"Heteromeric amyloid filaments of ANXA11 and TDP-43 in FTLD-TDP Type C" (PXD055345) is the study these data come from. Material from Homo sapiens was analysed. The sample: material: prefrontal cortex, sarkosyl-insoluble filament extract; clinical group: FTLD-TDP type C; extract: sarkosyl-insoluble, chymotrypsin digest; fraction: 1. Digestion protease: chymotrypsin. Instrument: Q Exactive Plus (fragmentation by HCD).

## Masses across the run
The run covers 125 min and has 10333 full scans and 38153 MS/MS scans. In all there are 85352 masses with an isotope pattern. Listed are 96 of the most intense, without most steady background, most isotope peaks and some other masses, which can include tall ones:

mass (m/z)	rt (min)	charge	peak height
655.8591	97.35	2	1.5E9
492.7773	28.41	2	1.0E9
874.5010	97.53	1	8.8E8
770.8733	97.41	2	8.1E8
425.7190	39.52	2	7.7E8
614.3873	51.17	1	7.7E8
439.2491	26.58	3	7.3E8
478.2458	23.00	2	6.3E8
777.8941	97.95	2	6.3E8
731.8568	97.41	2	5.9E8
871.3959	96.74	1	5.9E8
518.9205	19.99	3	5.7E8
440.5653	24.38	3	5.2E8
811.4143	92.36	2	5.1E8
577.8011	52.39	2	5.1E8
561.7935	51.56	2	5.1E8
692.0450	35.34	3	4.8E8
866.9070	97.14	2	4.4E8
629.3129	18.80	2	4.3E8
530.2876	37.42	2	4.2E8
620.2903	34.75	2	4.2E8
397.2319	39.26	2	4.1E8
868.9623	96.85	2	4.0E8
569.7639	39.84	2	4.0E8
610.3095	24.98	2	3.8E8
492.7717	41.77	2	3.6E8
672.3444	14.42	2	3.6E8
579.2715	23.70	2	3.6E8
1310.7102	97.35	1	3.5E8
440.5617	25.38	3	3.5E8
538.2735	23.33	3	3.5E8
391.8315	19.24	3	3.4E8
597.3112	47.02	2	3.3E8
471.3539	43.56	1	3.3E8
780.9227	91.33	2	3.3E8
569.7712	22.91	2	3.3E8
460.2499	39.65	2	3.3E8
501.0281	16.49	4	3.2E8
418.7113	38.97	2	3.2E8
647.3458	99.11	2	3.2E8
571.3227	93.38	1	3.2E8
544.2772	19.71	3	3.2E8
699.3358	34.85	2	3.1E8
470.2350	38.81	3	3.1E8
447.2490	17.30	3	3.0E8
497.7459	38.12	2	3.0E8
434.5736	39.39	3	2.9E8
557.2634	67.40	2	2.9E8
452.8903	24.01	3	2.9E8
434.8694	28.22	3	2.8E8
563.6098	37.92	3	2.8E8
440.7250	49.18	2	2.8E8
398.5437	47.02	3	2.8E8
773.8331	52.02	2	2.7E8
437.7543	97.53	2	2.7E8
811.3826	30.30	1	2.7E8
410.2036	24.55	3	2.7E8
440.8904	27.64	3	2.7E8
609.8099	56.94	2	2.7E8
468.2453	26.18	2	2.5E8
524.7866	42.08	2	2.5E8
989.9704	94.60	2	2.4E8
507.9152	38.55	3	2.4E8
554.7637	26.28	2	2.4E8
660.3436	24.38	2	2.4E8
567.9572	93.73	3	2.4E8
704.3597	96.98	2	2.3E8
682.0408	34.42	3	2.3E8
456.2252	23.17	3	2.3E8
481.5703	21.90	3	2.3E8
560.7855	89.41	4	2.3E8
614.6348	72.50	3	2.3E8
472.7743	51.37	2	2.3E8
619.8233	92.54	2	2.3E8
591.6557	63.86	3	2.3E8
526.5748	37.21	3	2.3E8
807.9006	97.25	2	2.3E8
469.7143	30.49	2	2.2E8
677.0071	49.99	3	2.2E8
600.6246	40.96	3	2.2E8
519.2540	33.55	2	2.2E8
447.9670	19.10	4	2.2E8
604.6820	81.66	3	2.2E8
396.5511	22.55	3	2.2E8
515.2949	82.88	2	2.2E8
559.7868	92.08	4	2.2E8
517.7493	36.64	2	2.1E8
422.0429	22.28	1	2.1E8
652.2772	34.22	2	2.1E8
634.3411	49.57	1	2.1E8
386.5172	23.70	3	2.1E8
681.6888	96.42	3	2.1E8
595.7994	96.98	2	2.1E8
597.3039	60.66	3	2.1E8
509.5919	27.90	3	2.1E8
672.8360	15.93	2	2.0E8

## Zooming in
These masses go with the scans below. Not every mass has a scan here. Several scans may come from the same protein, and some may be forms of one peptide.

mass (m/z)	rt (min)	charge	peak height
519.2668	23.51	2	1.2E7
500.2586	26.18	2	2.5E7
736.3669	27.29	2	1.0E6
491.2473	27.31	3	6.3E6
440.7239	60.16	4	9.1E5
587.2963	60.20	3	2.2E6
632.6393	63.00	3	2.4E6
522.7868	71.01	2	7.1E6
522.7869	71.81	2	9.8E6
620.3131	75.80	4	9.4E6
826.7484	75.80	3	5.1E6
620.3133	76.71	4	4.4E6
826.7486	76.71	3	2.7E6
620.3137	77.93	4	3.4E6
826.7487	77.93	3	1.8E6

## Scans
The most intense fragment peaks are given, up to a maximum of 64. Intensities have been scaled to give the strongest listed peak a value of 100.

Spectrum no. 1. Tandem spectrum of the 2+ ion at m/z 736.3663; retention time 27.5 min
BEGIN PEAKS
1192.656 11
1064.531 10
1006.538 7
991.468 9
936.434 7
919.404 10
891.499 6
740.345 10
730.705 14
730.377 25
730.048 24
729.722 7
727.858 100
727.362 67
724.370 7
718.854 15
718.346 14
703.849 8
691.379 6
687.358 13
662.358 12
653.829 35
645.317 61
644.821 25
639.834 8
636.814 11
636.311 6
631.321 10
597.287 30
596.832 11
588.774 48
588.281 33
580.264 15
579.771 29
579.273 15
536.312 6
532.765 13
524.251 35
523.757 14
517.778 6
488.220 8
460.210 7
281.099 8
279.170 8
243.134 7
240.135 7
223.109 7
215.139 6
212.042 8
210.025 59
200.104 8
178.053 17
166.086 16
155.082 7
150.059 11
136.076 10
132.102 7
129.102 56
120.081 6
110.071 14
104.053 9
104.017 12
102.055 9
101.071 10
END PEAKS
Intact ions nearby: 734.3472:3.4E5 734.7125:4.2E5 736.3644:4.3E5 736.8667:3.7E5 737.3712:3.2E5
What it could be:
1) QAEHDRQAKELF (very strong, 99%)
Source protein: ERC protein 2 (ERC2, O15083)
Peaks accounted for:
BEGIN PEAKS
1192.656 11 = ?
1064.531 10 = b9
1006.538 7 = y8
991.468 9 = ?
936.434 7 = b8
919.404 10 = b8-NH3
891.499 6 = y7
740.345 10 = ?
730.705 14 = ?
730.377 25 = ?
730.048 24 = ?
729.722 7 = ?
727.858 100 = prec-NH3++
727.362 67 = prec-H2O++
724.370 7 = ?
718.854 15 = ?
718.346 14 = ?
703.849 8 = ?
691.379 6 = ?
687.358 13 = ?
662.358 12 = ?
653.829 35 = b11++
645.317 61 = b11-NH3++
644.821 25 = b11-H2O++
639.834 8 = ?
636.814 11 = y10++
636.311 6 = ?
631.321 10 = ?
597.287 30 = b10++
596.832 11 = ?
588.774 48 = b10-NH3++
588.281 33 = b10-H2O++
580.264 15 = ?
579.771 29 = ?
579.273 15 = ?
536.312 6 = y4
532.765 13 = b9++
524.251 35 = b9-NH3++
523.757 14 = b9-H2O++
517.778 6 = ?
488.220 8 = ?
460.210 7 = b8-NH3++
281.099 8 = ?
279.170 8 = y2
243.134 7 = int. EL
240.135 7 = ?
223.109 7 = ?
215.139 6 = int. EL-CO
212.042 8 = ?
210.025 59 = ?
200.104 8 = b2
178.053 17 = ?
166.086 16 = y1
155.082 7 = ?
150.059 11 = ?
136.076 10 = ?
132.102 7 = ?
129.102 56 = ?
120.081 6 = immonium F
110.071 14 = immonium H
104.053 9 = ?
104.017 12 = ?
102.055 9 = immonium E
101.071 10 = a1
END PEAKS

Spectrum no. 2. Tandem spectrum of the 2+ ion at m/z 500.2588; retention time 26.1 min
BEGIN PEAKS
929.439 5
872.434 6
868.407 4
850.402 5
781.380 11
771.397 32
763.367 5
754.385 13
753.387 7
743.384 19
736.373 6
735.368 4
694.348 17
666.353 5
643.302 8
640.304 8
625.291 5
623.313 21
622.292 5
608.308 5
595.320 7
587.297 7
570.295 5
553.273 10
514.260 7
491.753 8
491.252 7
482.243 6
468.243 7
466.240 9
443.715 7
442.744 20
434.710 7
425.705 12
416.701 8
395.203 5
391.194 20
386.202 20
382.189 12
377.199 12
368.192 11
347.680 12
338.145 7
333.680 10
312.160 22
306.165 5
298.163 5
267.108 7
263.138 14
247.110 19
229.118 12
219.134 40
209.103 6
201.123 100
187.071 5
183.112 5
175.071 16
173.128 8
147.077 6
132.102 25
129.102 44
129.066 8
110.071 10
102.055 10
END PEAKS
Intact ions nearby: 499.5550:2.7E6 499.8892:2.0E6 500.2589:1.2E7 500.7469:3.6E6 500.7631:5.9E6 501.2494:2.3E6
What it could be:
1) DLKEHASSL (very strong, 99%)
Source protein: ERC protein 2 (ERC2, O15083) (or a close relative)
Peaks accounted for:
BEGIN PEAKS
929.439 5 = ?
872.434 6 = ?
868.407 4 = b8
850.402 5 = b8-H2O
781.380 11 = b7
771.397 32 = y7
763.367 5 = b7-H2O
754.385 13 = ?
753.387 7 = y7-H2O
743.384 19 = ?
736.373 6 = ?
735.368 4 = ?
694.348 17 = b6
666.353 5 = a6
643.302 8 = y6
640.304 8 = ?
625.291 5 = y6-H2O
623.313 21 = b5
622.292 5 = ?
608.308 5 = ?
595.320 7 = a5
587.297 7 = ?
570.295 5 = ?
553.273 10 = ?
514.260 7 = y5
491.753 8 = prec-H2O++ isotope
491.252 7 = prec-H2O++
482.243 6 = ?
468.243 7 = b4-H2O
466.240 9 = int. KEHA
443.715 7 = ?
442.744 20 = y8++
434.710 7 = b8++
425.705 12 = b8-H2O++
416.701 8 = ?
395.203 5 = int. KEH
391.194 20 = b7++
386.202 20 = y7++
382.189 12 = b7-H2O++
377.199 12 = y4
368.192 11 = ?
347.680 12 = b6++
338.145 7 = int. EHA
333.680 10 = ?
312.160 22 = b5++
306.165 5 = y3
298.163 5 = ?
267.108 7 = int. EH
263.138 14 = ?
247.110 19 = ?
229.118 12 = b2
219.134 40 = y2
209.103 6 = int. HA
201.123 100 = a2
187.071 5 = ?
183.112 5 = ?
175.071 16 = int. SS
173.128 8 = ?
147.077 6 = int. SS-CO
132.102 25 = y1
129.102 44 = ?
129.066 8 = ?
110.071 10 = immonium H
102.055 10 = immonium E
END PEAKS

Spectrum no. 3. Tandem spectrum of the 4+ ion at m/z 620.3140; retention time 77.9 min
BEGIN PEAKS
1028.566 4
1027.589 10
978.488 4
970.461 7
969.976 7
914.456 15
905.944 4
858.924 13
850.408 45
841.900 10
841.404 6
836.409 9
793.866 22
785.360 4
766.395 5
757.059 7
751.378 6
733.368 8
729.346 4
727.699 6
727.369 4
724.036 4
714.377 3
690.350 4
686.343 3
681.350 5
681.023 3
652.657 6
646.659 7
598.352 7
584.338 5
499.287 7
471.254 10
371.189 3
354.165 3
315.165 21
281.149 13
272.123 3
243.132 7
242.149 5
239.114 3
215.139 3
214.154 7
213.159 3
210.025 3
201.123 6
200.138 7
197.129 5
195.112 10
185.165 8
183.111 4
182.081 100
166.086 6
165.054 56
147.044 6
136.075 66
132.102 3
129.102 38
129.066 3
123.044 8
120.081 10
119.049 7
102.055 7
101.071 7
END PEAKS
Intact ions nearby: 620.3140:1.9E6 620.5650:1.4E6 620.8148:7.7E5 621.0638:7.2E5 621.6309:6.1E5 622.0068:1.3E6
What it could be:
1) KAN(+0.98)GVLNTEDREEEIKQIEVY (strong, 95%)
Source protein: ERC protein 2 (ERC2, O15083)
Peaks accounted for:
BEGIN PEAKS
1028.566 4 = ?
1027.589 10 = ?
978.488 4 = b17++
970.461 7 = ?
969.976 7 = b17-NH3++
914.456 15 = b16++
905.944 4 = b16-NH3++
858.924 13 = ?
850.408 45 = b15++
841.900 10 = b15-NH3++
841.404 6 = b15-H2O++
836.409 9 = ?
793.866 22 = b14++
785.360 4 = b14-NH3++
766.395 5 = b20+++
757.059 7 = ?
751.378 6 = ?
733.368 8 = b19+++
729.346 4 = b13++
727.699 6 = ?
727.369 4 = ?
724.036 4 = ?
714.377 3 = ?
690.350 4 = b18+++
686.343 3 = ?
681.350 5 = b7-NH3
681.023 3 = ?
652.657 6 = b17+++
646.659 7 = ?
598.352 7 = ?
584.338 5 = b6
499.287 7 = int. EIKQ
471.254 10 = b5
371.189 3 = int. QIE
354.165 3 = ?
315.165 21 = b3
281.149 13 = y2
272.123 3 = int. N(+0.98)GV
243.132 7 = int. EI
242.149 5 = int. QI
239.114 3 = ?
215.139 3 = int. EI-CO
214.154 7 = int. QI-CO
213.159 3 = int. VL
210.025 3 = ?
201.123 6 = ?
200.138 7 = b2
197.129 5 = ?
195.112 10 = ?
185.165 8 = int. VL-CO
183.111 4 = b2-NH3
182.081 100 = y1
166.086 6 = ?
165.054 56 = ?
147.044 6 = ?
136.075 66 = immonium Y
132.102 3 = ?
129.102 38 = ?
129.066 3 = ?
123.044 8 = ?
120.081 10 = ?
119.049 7 = ?
102.055 7 = immonium E
101.071 7 = immonium Q
END PEAKS

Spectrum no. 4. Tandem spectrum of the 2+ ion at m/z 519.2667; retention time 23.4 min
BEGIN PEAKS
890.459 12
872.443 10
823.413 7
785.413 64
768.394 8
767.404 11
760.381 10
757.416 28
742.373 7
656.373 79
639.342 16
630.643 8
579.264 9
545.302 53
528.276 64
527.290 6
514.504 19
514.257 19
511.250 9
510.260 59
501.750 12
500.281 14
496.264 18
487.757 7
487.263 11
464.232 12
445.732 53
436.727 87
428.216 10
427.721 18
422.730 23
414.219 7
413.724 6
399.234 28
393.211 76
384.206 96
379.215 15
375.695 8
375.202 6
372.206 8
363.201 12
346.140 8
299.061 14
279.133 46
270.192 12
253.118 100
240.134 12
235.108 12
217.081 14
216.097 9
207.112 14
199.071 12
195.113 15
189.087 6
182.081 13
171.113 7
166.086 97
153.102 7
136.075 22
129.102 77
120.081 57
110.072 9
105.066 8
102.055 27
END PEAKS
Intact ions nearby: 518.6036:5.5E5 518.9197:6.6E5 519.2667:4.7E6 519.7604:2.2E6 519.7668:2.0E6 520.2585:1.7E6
What it could be:
1) RLEEKESF (very strong, 99%)
Source protein: ERC protein 2 (ERC2, O15083)
Peaks accounted for:
BEGIN PEAKS
890.459 12 = ?
872.443 10 = b7
823.413 7 = ?
785.413 64 = b6
768.394 8 = b6-NH3
767.404 11 = b6-H2O
760.381 10 = ?
757.416 28 = a6
742.373 7 = ?
656.373 79 = b5
639.342 16 = b5-NH3
630.643 8 = ?
579.264 9 = ?
545.302 53 = ?
528.276 64 = b4
527.290 6 = ?
514.504 19 = ?
514.257 19 = ?
511.250 9 = b4-NH3
510.260 59 = y4
501.750 12 = ?
500.281 14 = a4
496.264 18 = ?
487.757 7 = ?
487.263 11 = ?
464.232 12 = ?
445.732 53 = ?
436.727 87 = b7++
428.216 10 = b7-NH3++
427.721 18 = b7-H2O++
422.730 23 = ?
414.219 7 = ?
413.724 6 = ?
399.234 28 = b3
393.211 76 = b6++
384.206 96 = b6-H2O++
379.215 15 = ?
375.695 8 = ?
375.202 6 = ?
372.206 8 = ?
363.201 12 = ?
346.140 8 = ?
299.061 14 = ?
279.133 46 = ?
270.192 12 = b2
253.118 100 = y2
240.134 12 = ?
235.108 12 = y2-H2O
217.081 14 = int. ES
216.097 9 = ?
207.112 14 = ?
199.071 12 = int. ES-H2O
195.113 15 = ?
189.087 6 = int. ES-CO
182.081 13 = ?
171.113 7 = ?
166.086 97 = y1
153.102 7 = ?
136.075 22 = ?
129.102 77 = ?
120.081 57 = immonium F
110.072 9 = ?
105.066 8 = ?
102.055 27 = immonium E
END PEAKS

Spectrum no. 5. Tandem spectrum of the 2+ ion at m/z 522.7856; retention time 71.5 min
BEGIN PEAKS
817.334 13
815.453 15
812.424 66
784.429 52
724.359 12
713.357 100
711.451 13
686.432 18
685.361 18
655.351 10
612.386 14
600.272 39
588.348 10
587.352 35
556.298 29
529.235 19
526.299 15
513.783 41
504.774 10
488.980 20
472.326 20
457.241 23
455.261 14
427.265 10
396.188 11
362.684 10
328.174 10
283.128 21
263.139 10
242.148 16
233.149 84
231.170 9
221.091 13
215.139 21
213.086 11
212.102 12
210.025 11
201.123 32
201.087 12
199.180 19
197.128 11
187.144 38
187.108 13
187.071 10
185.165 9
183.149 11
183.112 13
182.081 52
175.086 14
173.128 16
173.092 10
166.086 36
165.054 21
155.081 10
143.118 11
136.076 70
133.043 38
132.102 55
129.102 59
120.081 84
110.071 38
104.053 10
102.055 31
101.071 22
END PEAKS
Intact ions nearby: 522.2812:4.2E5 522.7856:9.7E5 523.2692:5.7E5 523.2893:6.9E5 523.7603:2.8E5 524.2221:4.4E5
What it could be:
1) QTEVDALRL (very strong, 98%)
Source protein: ERC protein 2 (ERC2, O15083) (or a close relative)
Peaks accounted for:
BEGIN PEAKS
817.334 13 = ?
815.453 15 = y7
812.424 66 = ?
784.429 52 = ?
724.359 12 = ?
713.357 100 = ?
711.451 13 = ?
686.432 18 = y6
685.361 18 = ?
655.351 10 = ?
612.386 14 = ?
600.272 39 = ?
588.348 10 = ?
587.352 35 = y5
556.298 29 = ?
529.235 19 = ?
526.299 15 = ?
513.783 41 = prec-H2O++
504.774 10 = ?
488.980 20 = ?
472.326 20 = y4
457.241 23 = b8++
455.261 14 = ?
427.265 10 = ?
396.188 11 = ?
362.684 10 = ?
328.174 10 = ?
283.128 21 = ?
263.139 10 = ?
242.148 16 = ?
233.149 84 = ?
231.170 9 = ?
221.091 13 = ?
215.139 21 = ?
213.086 11 = b2-NH3
212.102 12 = b2-H2O
210.025 11 = ?
201.123 32 = ?
201.087 12 = ?
199.180 19 = ?
197.128 11 = ?
187.144 38 = ?
187.108 13 = ?
187.071 10 = ?
185.165 9 = ?
183.149 11 = ?
183.112 13 = ?
182.081 52 = ?
175.086 14 = ?
173.128 16 = ?
173.092 10 = ?
166.086 36 = ?
165.054 21 = ?
155.081 10 = ?
143.118 11 = ?
136.076 70 = ?
133.043 38 = ?
132.102 55 = y1
129.102 59 = ?
120.081 84 = ?
110.071 38 = ?
104.053 10 = ?
102.055 31 = immonium E
101.071 22 = a1
END PEAKS

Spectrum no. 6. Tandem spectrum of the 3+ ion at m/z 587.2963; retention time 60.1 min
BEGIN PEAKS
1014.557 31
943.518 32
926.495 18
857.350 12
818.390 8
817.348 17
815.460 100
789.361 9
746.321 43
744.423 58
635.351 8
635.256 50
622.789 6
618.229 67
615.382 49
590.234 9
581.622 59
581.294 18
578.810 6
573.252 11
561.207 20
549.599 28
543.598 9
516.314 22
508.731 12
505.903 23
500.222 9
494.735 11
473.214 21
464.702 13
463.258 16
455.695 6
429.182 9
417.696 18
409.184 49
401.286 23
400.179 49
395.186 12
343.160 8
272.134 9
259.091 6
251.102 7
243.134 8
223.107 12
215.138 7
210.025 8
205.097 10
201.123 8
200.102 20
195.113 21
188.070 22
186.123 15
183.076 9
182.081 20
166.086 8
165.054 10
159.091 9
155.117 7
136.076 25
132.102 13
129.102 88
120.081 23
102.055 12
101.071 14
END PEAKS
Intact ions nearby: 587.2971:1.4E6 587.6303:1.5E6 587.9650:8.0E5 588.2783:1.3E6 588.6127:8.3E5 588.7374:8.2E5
What it could be:
1) RDEC(+57.02)GKAQAEVDRLL (very strong, 99%)
Source protein: ERC protein 2 (ERC2, O15083)
Peaks accounted for:
BEGIN PEAKS
1014.557 31 = y9
943.518 32 = y8
926.495 18 = y8-NH3
857.350 12 = ?
818.390 8 = ?
817.348 17 = ?
815.460 100 = y7
789.361 9 = ?
746.321 43 = b6
744.423 58 = y6
635.351 8 = ?
635.256 50 = ?
622.789 6 = b11++
618.229 67 = b5
615.382 49 = y5
590.234 9 = a5
581.622 59 = prec-NH3+++
581.294 18 = prec-H2O+++
578.810 6 = ?
573.252 11 = b10++
561.207 20 = b4
549.599 28 = ?
543.598 9 = ?
516.314 22 = y4
508.731 12 = b9++
505.903 23 = ?
500.222 9 = b9-NH3++
494.735 11 = ?
473.214 21 = b8++
464.702 13 = b8-NH3++
463.258 16 = y8-H2O++
455.695 6 = ?
429.182 9 = ?
417.696 18 = ?
409.184 49 = b7++
401.286 23 = y3
400.179 49 = b7-H2O++
395.186 12 = ?
343.160 8 = ?
272.134 9 = b2
259.091 6 = ?
251.102 7 = ?
243.134 8 = ?
223.107 12 = ?
215.138 7 = ?
210.025 8 = ?
205.097 10 = ?
201.123 8 = ?
200.102 20 = int. AQ
195.113 21 = ?
188.070 22 = ?
186.123 15 = int. GK
183.076 9 = ?
182.081 20 = ?
166.086 8 = ?
165.054 10 = ?
159.091 9 = ?
155.117 7 = ?
136.076 25 = ?
132.102 13 = y1
129.102 88 = ?
120.081 23 = ?
102.055 12 = immonium E
101.071 14 = immonium Q
END PEAKS

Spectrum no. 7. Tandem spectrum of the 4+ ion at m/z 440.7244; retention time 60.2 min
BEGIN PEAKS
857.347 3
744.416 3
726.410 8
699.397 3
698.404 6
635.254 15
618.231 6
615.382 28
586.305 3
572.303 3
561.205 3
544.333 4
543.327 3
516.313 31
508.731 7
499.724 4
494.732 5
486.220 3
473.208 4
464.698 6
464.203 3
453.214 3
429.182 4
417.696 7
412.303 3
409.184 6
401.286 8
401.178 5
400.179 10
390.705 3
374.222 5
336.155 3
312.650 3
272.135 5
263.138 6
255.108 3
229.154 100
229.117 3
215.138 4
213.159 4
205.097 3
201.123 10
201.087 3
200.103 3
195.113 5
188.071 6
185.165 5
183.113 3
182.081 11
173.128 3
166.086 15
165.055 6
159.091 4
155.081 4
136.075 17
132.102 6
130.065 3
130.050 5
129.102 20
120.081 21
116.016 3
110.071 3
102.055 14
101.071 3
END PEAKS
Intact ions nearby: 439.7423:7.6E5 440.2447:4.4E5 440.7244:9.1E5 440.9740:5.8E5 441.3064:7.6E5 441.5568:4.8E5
Same neutral mass as scan 6, at another charge and at about the same time. The peaks in common include scan 6's b4, b5, b7++, b9++, y1, y3, y4 and y5.
What it could be:
1) RDEC(+57.02)GKAQAEVDRLL (very strong, 99%)
Source protein: ERC protein 2 (ERC2, O15083)
Peaks accounted for:
BEGIN PEAKS
857.347 3 = ?
744.416 3 = ?
726.410 8 = y6-H2O
699.397 3 = ?
698.404 6 = ?
635.254 15 = ?
618.231 6 = b5
615.382 28 = y5
586.305 3 = ?
572.303 3 = ?
561.205 3 = b4
544.333 4 = ?
543.327 3 = ?
516.313 31 = y4
508.731 7 = b9++
499.724 4 = b9-H2O++
494.732 5 = ?
486.220 3 = ?
473.208 4 = ?
464.698 6 = b8-NH3++
464.203 3 = b8-H2O++
453.214 3 = ?
429.182 4 = ?
417.696 7 = ?
412.303 3 = ?
409.184 6 = b7++
401.286 8 = y3
401.178 5 = b3
400.179 10 = b7-H2O++
390.705 3 = ?
374.222 5 = ?
336.155 3 = ?
312.650 3 = ?
272.135 5 = b2
263.138 6 = ?
255.108 3 = b2-NH3
229.154 100 = ?
229.117 3 = ?
215.138 4 = ?
213.159 4 = ?
205.097 3 = ?
201.123 10 = ?
201.087 3 = ?
200.103 3 = ?
195.113 5 = ?
188.071 6 = ?
185.165 5 = ?
183.113 3 = ?
182.081 11 = ?
173.128 3 = ?
166.086 15 = ?
165.055 6 = ?
159.091 4 = ?
155.081 4 = ?
136.075 17 = ?
132.102 6 = y1
130.065 3 = ?
130.050 5 = ?
129.102 20 = ?
120.081 21 = ?
116.016 3 = ?
110.071 3 = ?
102.055 14 = immonium E
101.071 3 = immonium Q
END PEAKS

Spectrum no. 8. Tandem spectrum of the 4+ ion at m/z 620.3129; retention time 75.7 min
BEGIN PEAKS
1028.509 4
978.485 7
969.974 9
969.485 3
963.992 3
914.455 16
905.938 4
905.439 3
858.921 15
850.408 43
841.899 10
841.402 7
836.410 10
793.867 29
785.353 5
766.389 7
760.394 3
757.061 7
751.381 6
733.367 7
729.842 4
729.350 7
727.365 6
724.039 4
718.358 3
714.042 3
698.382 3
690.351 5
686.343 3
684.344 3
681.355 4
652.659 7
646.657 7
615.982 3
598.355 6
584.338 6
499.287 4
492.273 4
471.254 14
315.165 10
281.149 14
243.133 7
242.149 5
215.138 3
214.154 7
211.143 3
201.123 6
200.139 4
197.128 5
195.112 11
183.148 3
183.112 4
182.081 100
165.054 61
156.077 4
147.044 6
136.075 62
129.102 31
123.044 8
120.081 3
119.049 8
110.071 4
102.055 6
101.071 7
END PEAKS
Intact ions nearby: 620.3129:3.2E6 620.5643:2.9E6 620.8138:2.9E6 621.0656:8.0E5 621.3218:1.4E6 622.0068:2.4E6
The same precursor as scan 3, but 2 min earlier. Shared peaks include scan 3's b16++, b17++, b17+++, b18+++, b19+++, b20+++, y1 and y2.
What it could be:
1) KAN(+0.98)GVLNTEDREEEIKQIEVY (strong, 95%)
Source protein: ERC protein 2 (ERC2, O15083)
Peaks accounted for:
BEGIN PEAKS
1028.509 4 = ?
978.485 7 = b17++
969.974 9 = b17-NH3++
969.485 3 = b17-H2O++
963.992 3 = ?
914.455 16 = b16++
905.938 4 = b16-NH3++
905.439 3 = ?
858.921 15 = ?
850.408 43 = b15++
841.899 10 = b15-NH3++
841.402 7 = b15-H2O++
836.410 10 = ?
793.867 29 = b14++
785.353 5 = b14-NH3++
766.389 7 = b20+++
760.394 3 = ?
757.061 7 = ?
751.381 6 = ?
733.367 7 = b19+++
729.842 4 = ?
729.350 7 = b13++
727.365 6 = ?
724.039 4 = ?
718.358 3 = ?
714.042 3 = ?
698.382 3 = b7
690.351 5 = b18+++
686.343 3 = ?
684.344 3 = ?
681.355 4 = b7-NH3
652.659 7 = b17+++
646.657 7 = ?
615.982 3 = ?
598.355 6 = ?
584.338 6 = b6
499.287 4 = int. EIKQ
492.273 4 = ?
471.254 14 = b5
315.165 10 = b3
281.149 14 = y2
243.133 7 = int. EI
242.149 5 = int. QI
215.138 3 = int. EI-CO
214.154 7 = int. QI-CO
211.143 3 = ?
201.123 6 = ?
200.139 4 = b2
197.128 5 = ?
195.112 11 = ?
183.148 3 = ?
183.112 4 = b2-NH3
182.081 100 = y1
165.054 61 = ?
156.077 4 = ?
147.044 6 = ?
136.075 62 = immonium Y
129.102 31 = ?
123.044 8 = ?
120.081 3 = ?
119.049 8 = ?
110.071 4 = ?
102.055 6 = immonium E
101.071 7 = immonium Q
END PEAKS

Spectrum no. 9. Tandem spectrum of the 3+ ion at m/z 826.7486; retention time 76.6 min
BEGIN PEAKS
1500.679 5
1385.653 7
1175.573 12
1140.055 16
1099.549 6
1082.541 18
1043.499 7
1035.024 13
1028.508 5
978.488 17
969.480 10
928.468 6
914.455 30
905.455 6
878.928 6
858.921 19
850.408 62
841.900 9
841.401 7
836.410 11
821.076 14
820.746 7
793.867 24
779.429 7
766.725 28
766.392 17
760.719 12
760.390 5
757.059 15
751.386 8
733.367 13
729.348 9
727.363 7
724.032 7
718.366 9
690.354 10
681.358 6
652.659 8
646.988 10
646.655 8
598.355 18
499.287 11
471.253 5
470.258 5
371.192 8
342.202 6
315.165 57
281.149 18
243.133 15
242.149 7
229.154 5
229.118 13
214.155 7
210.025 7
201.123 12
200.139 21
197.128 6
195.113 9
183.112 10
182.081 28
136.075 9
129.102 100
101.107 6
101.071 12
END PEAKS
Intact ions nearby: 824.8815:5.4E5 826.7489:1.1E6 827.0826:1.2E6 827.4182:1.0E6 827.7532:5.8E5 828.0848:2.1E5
Same neutral mass as scan 8, in a different charge state. Shared peaks include that scan's b5, b13++, b14++, b15++, b16++, b17++, y1 and y2.
What it could be:
1) KAN(+0.98)GVLNTEDREEEIKQIEVY (very strong, 98%)
Source protein: ERC protein 2 (ERC2, O15083)
Peaks accounted for:
BEGIN PEAKS
1500.679 5 = ?
1385.653 7 = ?
1175.573 12 = y20++
1140.055 16 = y19++
1099.549 6 = b19++
1082.541 18 = y18++
1043.499 7 = b10
1035.024 13 = b18++
1028.508 5 = ?
978.488 17 = b17++
969.480 10 = b17-H2O++
928.468 6 = b9
914.455 30 = b16++
905.455 6 = b16-H2O++
878.928 6 = ?
858.921 19 = ?
850.408 62 = b15++
841.900 9 = b15-NH3++
841.401 7 = b15-H2O++
836.410 11 = ?
821.076 14 = prec-NH3+++
820.746 7 = prec-H2O+++
793.867 24 = b14++
779.429 7 = y6
766.725 28 = ?
766.392 17 = ?
760.719 12 = ?
760.390 5 = ?
757.059 15 = ?
751.386 8 = ?
733.367 13 = ?
729.348 9 = b13++
727.363 7 = ?
724.032 7 = ?
718.366 9 = ?
690.354 10 = ?
681.358 6 = b7-NH3
652.659 8 = ?
646.988 10 = ?
646.655 8 = ?
598.355 18 = ?
499.287 11 = int. EIKQ
471.253 5 = b5
470.258 5 = int. QIEV
371.192 8 = int. QIE
342.202 6 = int. IEV
315.165 57 = b3
281.149 18 = y2
243.133 15 = int. EI
242.149 7 = int. QI
229.154 5 = ?
229.118 13 = int. EV
214.155 7 = int. QI-CO
210.025 7 = ?
201.123 12 = int. EV-CO
200.139 21 = b2
197.128 6 = ?
195.113 9 = ?
183.112 10 = b2-NH3
182.081 28 = y1
136.075 9 = immonium Y
129.102 100 = ?
101.107 6 = a1
101.071 12 = immonium Q
END PEAKS

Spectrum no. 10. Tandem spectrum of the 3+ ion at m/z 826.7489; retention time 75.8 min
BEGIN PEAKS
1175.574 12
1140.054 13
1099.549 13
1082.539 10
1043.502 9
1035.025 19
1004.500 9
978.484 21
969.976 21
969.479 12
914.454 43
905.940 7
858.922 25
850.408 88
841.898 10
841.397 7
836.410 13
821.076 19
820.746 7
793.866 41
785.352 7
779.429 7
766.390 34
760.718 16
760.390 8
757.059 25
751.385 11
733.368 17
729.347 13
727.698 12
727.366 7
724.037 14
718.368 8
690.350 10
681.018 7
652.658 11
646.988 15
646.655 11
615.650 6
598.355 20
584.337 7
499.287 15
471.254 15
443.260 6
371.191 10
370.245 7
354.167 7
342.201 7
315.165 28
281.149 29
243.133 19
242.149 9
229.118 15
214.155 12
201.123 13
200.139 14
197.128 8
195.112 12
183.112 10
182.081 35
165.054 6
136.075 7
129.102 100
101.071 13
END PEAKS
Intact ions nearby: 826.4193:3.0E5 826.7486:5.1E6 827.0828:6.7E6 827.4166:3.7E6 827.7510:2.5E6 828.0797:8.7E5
Same precursor as scan 9. Recurring here: that scan's b18++, b19++, y1, y2, y6, y18++, y19++ and y20++.
What it could be:
1) KAN(+0.98)GVLNTEDREEEIKQIEVY (very strong, 99%)
Source protein: ERC protein 2 (ERC2, O15083)
Peaks accounted for:
BEGIN PEAKS
1175.574 12 = y20++
1140.054 13 = y19++
1099.549 13 = b19++
1082.539 10 = y18++
1043.502 9 = b10
1035.025 19 = b18++
1004.500 9 = y16++
978.484 21 = b17++
969.976 21 = b17-NH3++
969.479 12 = b17-H2O++
914.454 43 = b16++
905.940 7 = b16-NH3++
858.922 25 = ?
850.408 88 = b15++
841.898 10 = b15-NH3++
841.397 7 = b15-H2O++
836.410 13 = ?
821.076 19 = prec-NH3+++
820.746 7 = prec-H2O+++
793.866 41 = b14++
785.352 7 = b14-NH3++
779.429 7 = y6
766.390 34 = ?
760.718 16 = ?
760.390 8 = ?
757.059 25 = ?
751.385 11 = ?
733.368 17 = ?
729.347 13 = b13++
727.698 12 = ?
727.366 7 = ?
724.037 14 = ?
718.368 8 = y11++
690.350 10 = ?
681.018 7 = ?
652.658 11 = ?
646.988 15 = ?
646.655 11 = ?
615.650 6 = ?
598.355 20 = ?
584.337 7 = b6
499.287 15 = int. EIKQ
471.254 15 = b5
443.260 6 = a5
371.191 10 = int. QIE
370.245 7 = int. IKQ
354.167 7 = ?
342.201 7 = int. IEV
315.165 28 = b3
281.149 29 = y2
243.133 19 = int. EI
242.149 9 = int. QI
229.118 15 = int. EV
214.155 12 = int. QI-CO
201.123 13 = int. EV-CO
200.139 14 = b2
197.128 8 = ?
195.112 12 = ?
183.112 10 = b2-NH3
182.081 35 = y1
165.054 6 = ?
136.075 7 = immonium Y
129.102 100 = ?
101.071 13 = immonium Q
END PEAKS

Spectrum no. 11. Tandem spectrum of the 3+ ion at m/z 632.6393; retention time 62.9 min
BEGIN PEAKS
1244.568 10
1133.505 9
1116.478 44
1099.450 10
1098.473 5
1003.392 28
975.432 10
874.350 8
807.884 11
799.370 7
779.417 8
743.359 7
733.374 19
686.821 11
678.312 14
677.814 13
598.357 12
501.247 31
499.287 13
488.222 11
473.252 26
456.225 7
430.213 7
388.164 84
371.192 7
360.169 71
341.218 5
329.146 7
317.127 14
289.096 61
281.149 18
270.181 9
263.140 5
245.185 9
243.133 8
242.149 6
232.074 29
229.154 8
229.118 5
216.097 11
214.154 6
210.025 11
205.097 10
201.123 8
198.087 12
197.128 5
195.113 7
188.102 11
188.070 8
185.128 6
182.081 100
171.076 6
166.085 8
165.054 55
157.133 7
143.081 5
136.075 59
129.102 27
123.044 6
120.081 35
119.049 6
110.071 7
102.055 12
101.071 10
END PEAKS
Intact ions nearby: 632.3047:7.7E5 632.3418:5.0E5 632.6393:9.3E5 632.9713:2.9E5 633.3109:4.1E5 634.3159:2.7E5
What it could be:
1) NTEDREEEIKQIEVY selected as M+1 (very strong, 99%)
Source protein: ERC protein 2 (ERC2, O15083)
Peaks accounted for:
BEGIN PEAKS
1244.568 10 = b10
1133.505 9 = ?
1116.478 44 = b9
1099.450 10 = b9-NH3
1098.473 5 = b9-H2O
1003.392 28 = b8
975.432 10 = ?
874.350 8 = b7
807.884 11 = b13++
799.370 7 = b13-NH3++
779.417 8 = ?
743.359 7 = b12++
733.374 19 = ?
686.821 11 = b11++
678.312 14 = b11-NH3++
677.814 13 = b11-H2O++
598.357 12 = ?
501.247 31 = ?
499.287 13 = int. EIKQ
488.222 11 = ?
473.252 26 = ?
456.225 7 = ?
430.213 7 = ?
388.164 84 = ?
371.192 7 = int. QIE
360.169 71 = ?
341.218 5 = ?
329.146 7 = ?
317.127 14 = ?
289.096 61 = ?
281.149 18 = y2
270.181 9 = ?
263.140 5 = y2-H2O
245.185 9 = ?
243.133 8 = ?
242.149 6 = ?
232.074 29 = ?
229.154 8 = ?
229.118 5 = ?
216.097 11 = b2
214.154 6 = ?
210.025 11 = ?
205.097 10 = ?
201.123 8 = ?
198.087 12 = b2-H2O
197.128 5 = ?
195.113 7 = ?
188.102 11 = a2
188.070 8 = ?
185.128 6 = ?
182.081 100 = y1
171.076 6 = ?
166.085 8 = ?
165.054 55 = ?
157.133 7 = ?
143.081 5 = ?
136.075 59 = immonium Y
129.102 27 = ?
123.044 6 = ?
120.081 35 = ?
119.049 6 = ?
110.071 7 = ?
102.055 12 = immonium E
101.071 10 = immonium Q
END PEAKS

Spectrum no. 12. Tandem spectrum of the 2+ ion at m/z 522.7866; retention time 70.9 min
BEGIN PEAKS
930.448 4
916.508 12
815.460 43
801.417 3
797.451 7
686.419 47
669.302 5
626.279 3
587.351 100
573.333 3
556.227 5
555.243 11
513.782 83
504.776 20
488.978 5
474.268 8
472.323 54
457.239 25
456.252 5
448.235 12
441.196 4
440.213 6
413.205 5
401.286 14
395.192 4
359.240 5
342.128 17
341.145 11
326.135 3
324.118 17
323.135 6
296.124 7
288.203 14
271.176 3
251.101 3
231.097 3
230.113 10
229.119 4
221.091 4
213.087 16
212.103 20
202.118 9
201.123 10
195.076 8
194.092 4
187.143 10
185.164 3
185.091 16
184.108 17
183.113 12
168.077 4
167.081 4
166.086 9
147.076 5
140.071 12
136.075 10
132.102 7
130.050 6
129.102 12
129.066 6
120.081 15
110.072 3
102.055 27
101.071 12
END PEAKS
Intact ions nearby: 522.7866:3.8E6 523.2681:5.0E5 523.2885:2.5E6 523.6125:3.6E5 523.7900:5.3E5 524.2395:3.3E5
Same precursor as scan 5. Recurring here: that scan's b8++, y1, y4, y5, y6 and y7.
What it could be:
1) QTEVDALRL (very strong, 99%)
Source protein: ERC protein 2 (ERC2, O15083) (or a close relative)
Peaks accounted for:
BEGIN PEAKS
930.448 4 = ?
916.508 12 = y8
815.460 43 = y7
801.417 3 = ?
797.451 7 = y7-H2O
686.419 47 = y6
669.302 5 = ?
626.279 3 = b6-H2O
587.351 100 = y5
573.333 3 = ?
556.227 5 = b5-NH3
555.243 11 = b5-H2O
513.782 83 = prec-H2O++
504.776 20 = ?
488.978 5 = ?
474.268 8 = ?
472.323 54 = y4
457.239 25 = b8++
456.252 5 = int. DALR
448.235 12 = b8-H2O++
441.196 4 = b4-NH3
440.213 6 = b4-H2O
413.205 5 = ?
401.286 14 = y3
395.192 4 = ?
359.240 5 = ?
342.128 17 = b3-NH3
341.145 11 = b3-H2O
326.135 3 = ?
324.118 17 = ?
323.135 6 = ?
296.124 7 = ?
288.203 14 = y2
271.176 3 = y2-NH3
251.101 3 = ?
231.097 3 = int. TE
230.113 10 = b2
229.119 4 = int. EV
221.091 4 = ?
213.087 16 = b2-NH3
212.103 20 = b2-H2O
202.118 9 = a2
201.123 10 = int. EV-CO
195.076 8 = ?
194.092 4 = ?
187.143 10 = ?
185.164 3 = ?
185.091 16 = ?
184.108 17 = ?
183.113 12 = ?
168.077 4 = ?
167.081 4 = ?
166.086 9 = ?
147.076 5 = ?
140.071 12 = ?
136.075 10 = ?
132.102 7 = y1
130.050 6 = ?
129.102 12 = ?
129.066 6 = ?
120.081 15 = ?
110.072 3 = ?
102.055 27 = immonium E
101.071 12 = a1
END PEAKS

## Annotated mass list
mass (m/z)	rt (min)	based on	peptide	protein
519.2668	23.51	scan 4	RLEEKESF	ERC2
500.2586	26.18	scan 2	DLKEHASSL	ERC2 (or a close relative)
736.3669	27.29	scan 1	QAEHDRQAKELF	ERC2
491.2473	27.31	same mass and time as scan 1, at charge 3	QAEHDRQAKELF	ERC2
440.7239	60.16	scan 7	RDEC(+57.02)GKAQAEVDRLL	ERC2
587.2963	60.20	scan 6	RDEC(+57.02)GKAQAEVDRLL	ERC2
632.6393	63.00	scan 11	NTEDREEEIKQIEVY selected as M+1	ERC2
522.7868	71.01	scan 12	QTEVDALRL	ERC2 (or a close relative)
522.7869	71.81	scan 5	QTEVDALRL	ERC2 (or a close relative)
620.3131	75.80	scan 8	KAN(+0.98)GVLNTEDREEEIKQIEVY	ERC2
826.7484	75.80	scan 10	KAN(+0.98)GVLNTEDREEEIKQIEVY	ERC2
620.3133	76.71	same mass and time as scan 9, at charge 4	KAN(+0.98)GVLNTEDREEEIKQIEVY	ERC2
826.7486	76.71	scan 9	KAN(+0.98)GVLNTEDREEEIKQIEVY	ERC2
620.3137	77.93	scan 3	KAN(+0.98)GVLNTEDREEEIKQIEVY	ERC2
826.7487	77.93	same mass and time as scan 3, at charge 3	KAN(+0.98)GVLNTEDREEEIKQIEVY	ERC2

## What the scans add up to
- Scans 1, 2, 3, 4, 5, 6, 7, 8, 9, 10, 11 and 12: 7 peptides of ERC protein 2 (ERC2, O15083). These scans cover residues 267-278, 405-425, 489-505, 645-653 and 716-730 of its 957 residues. 2 of the peptides could also come from a close relative.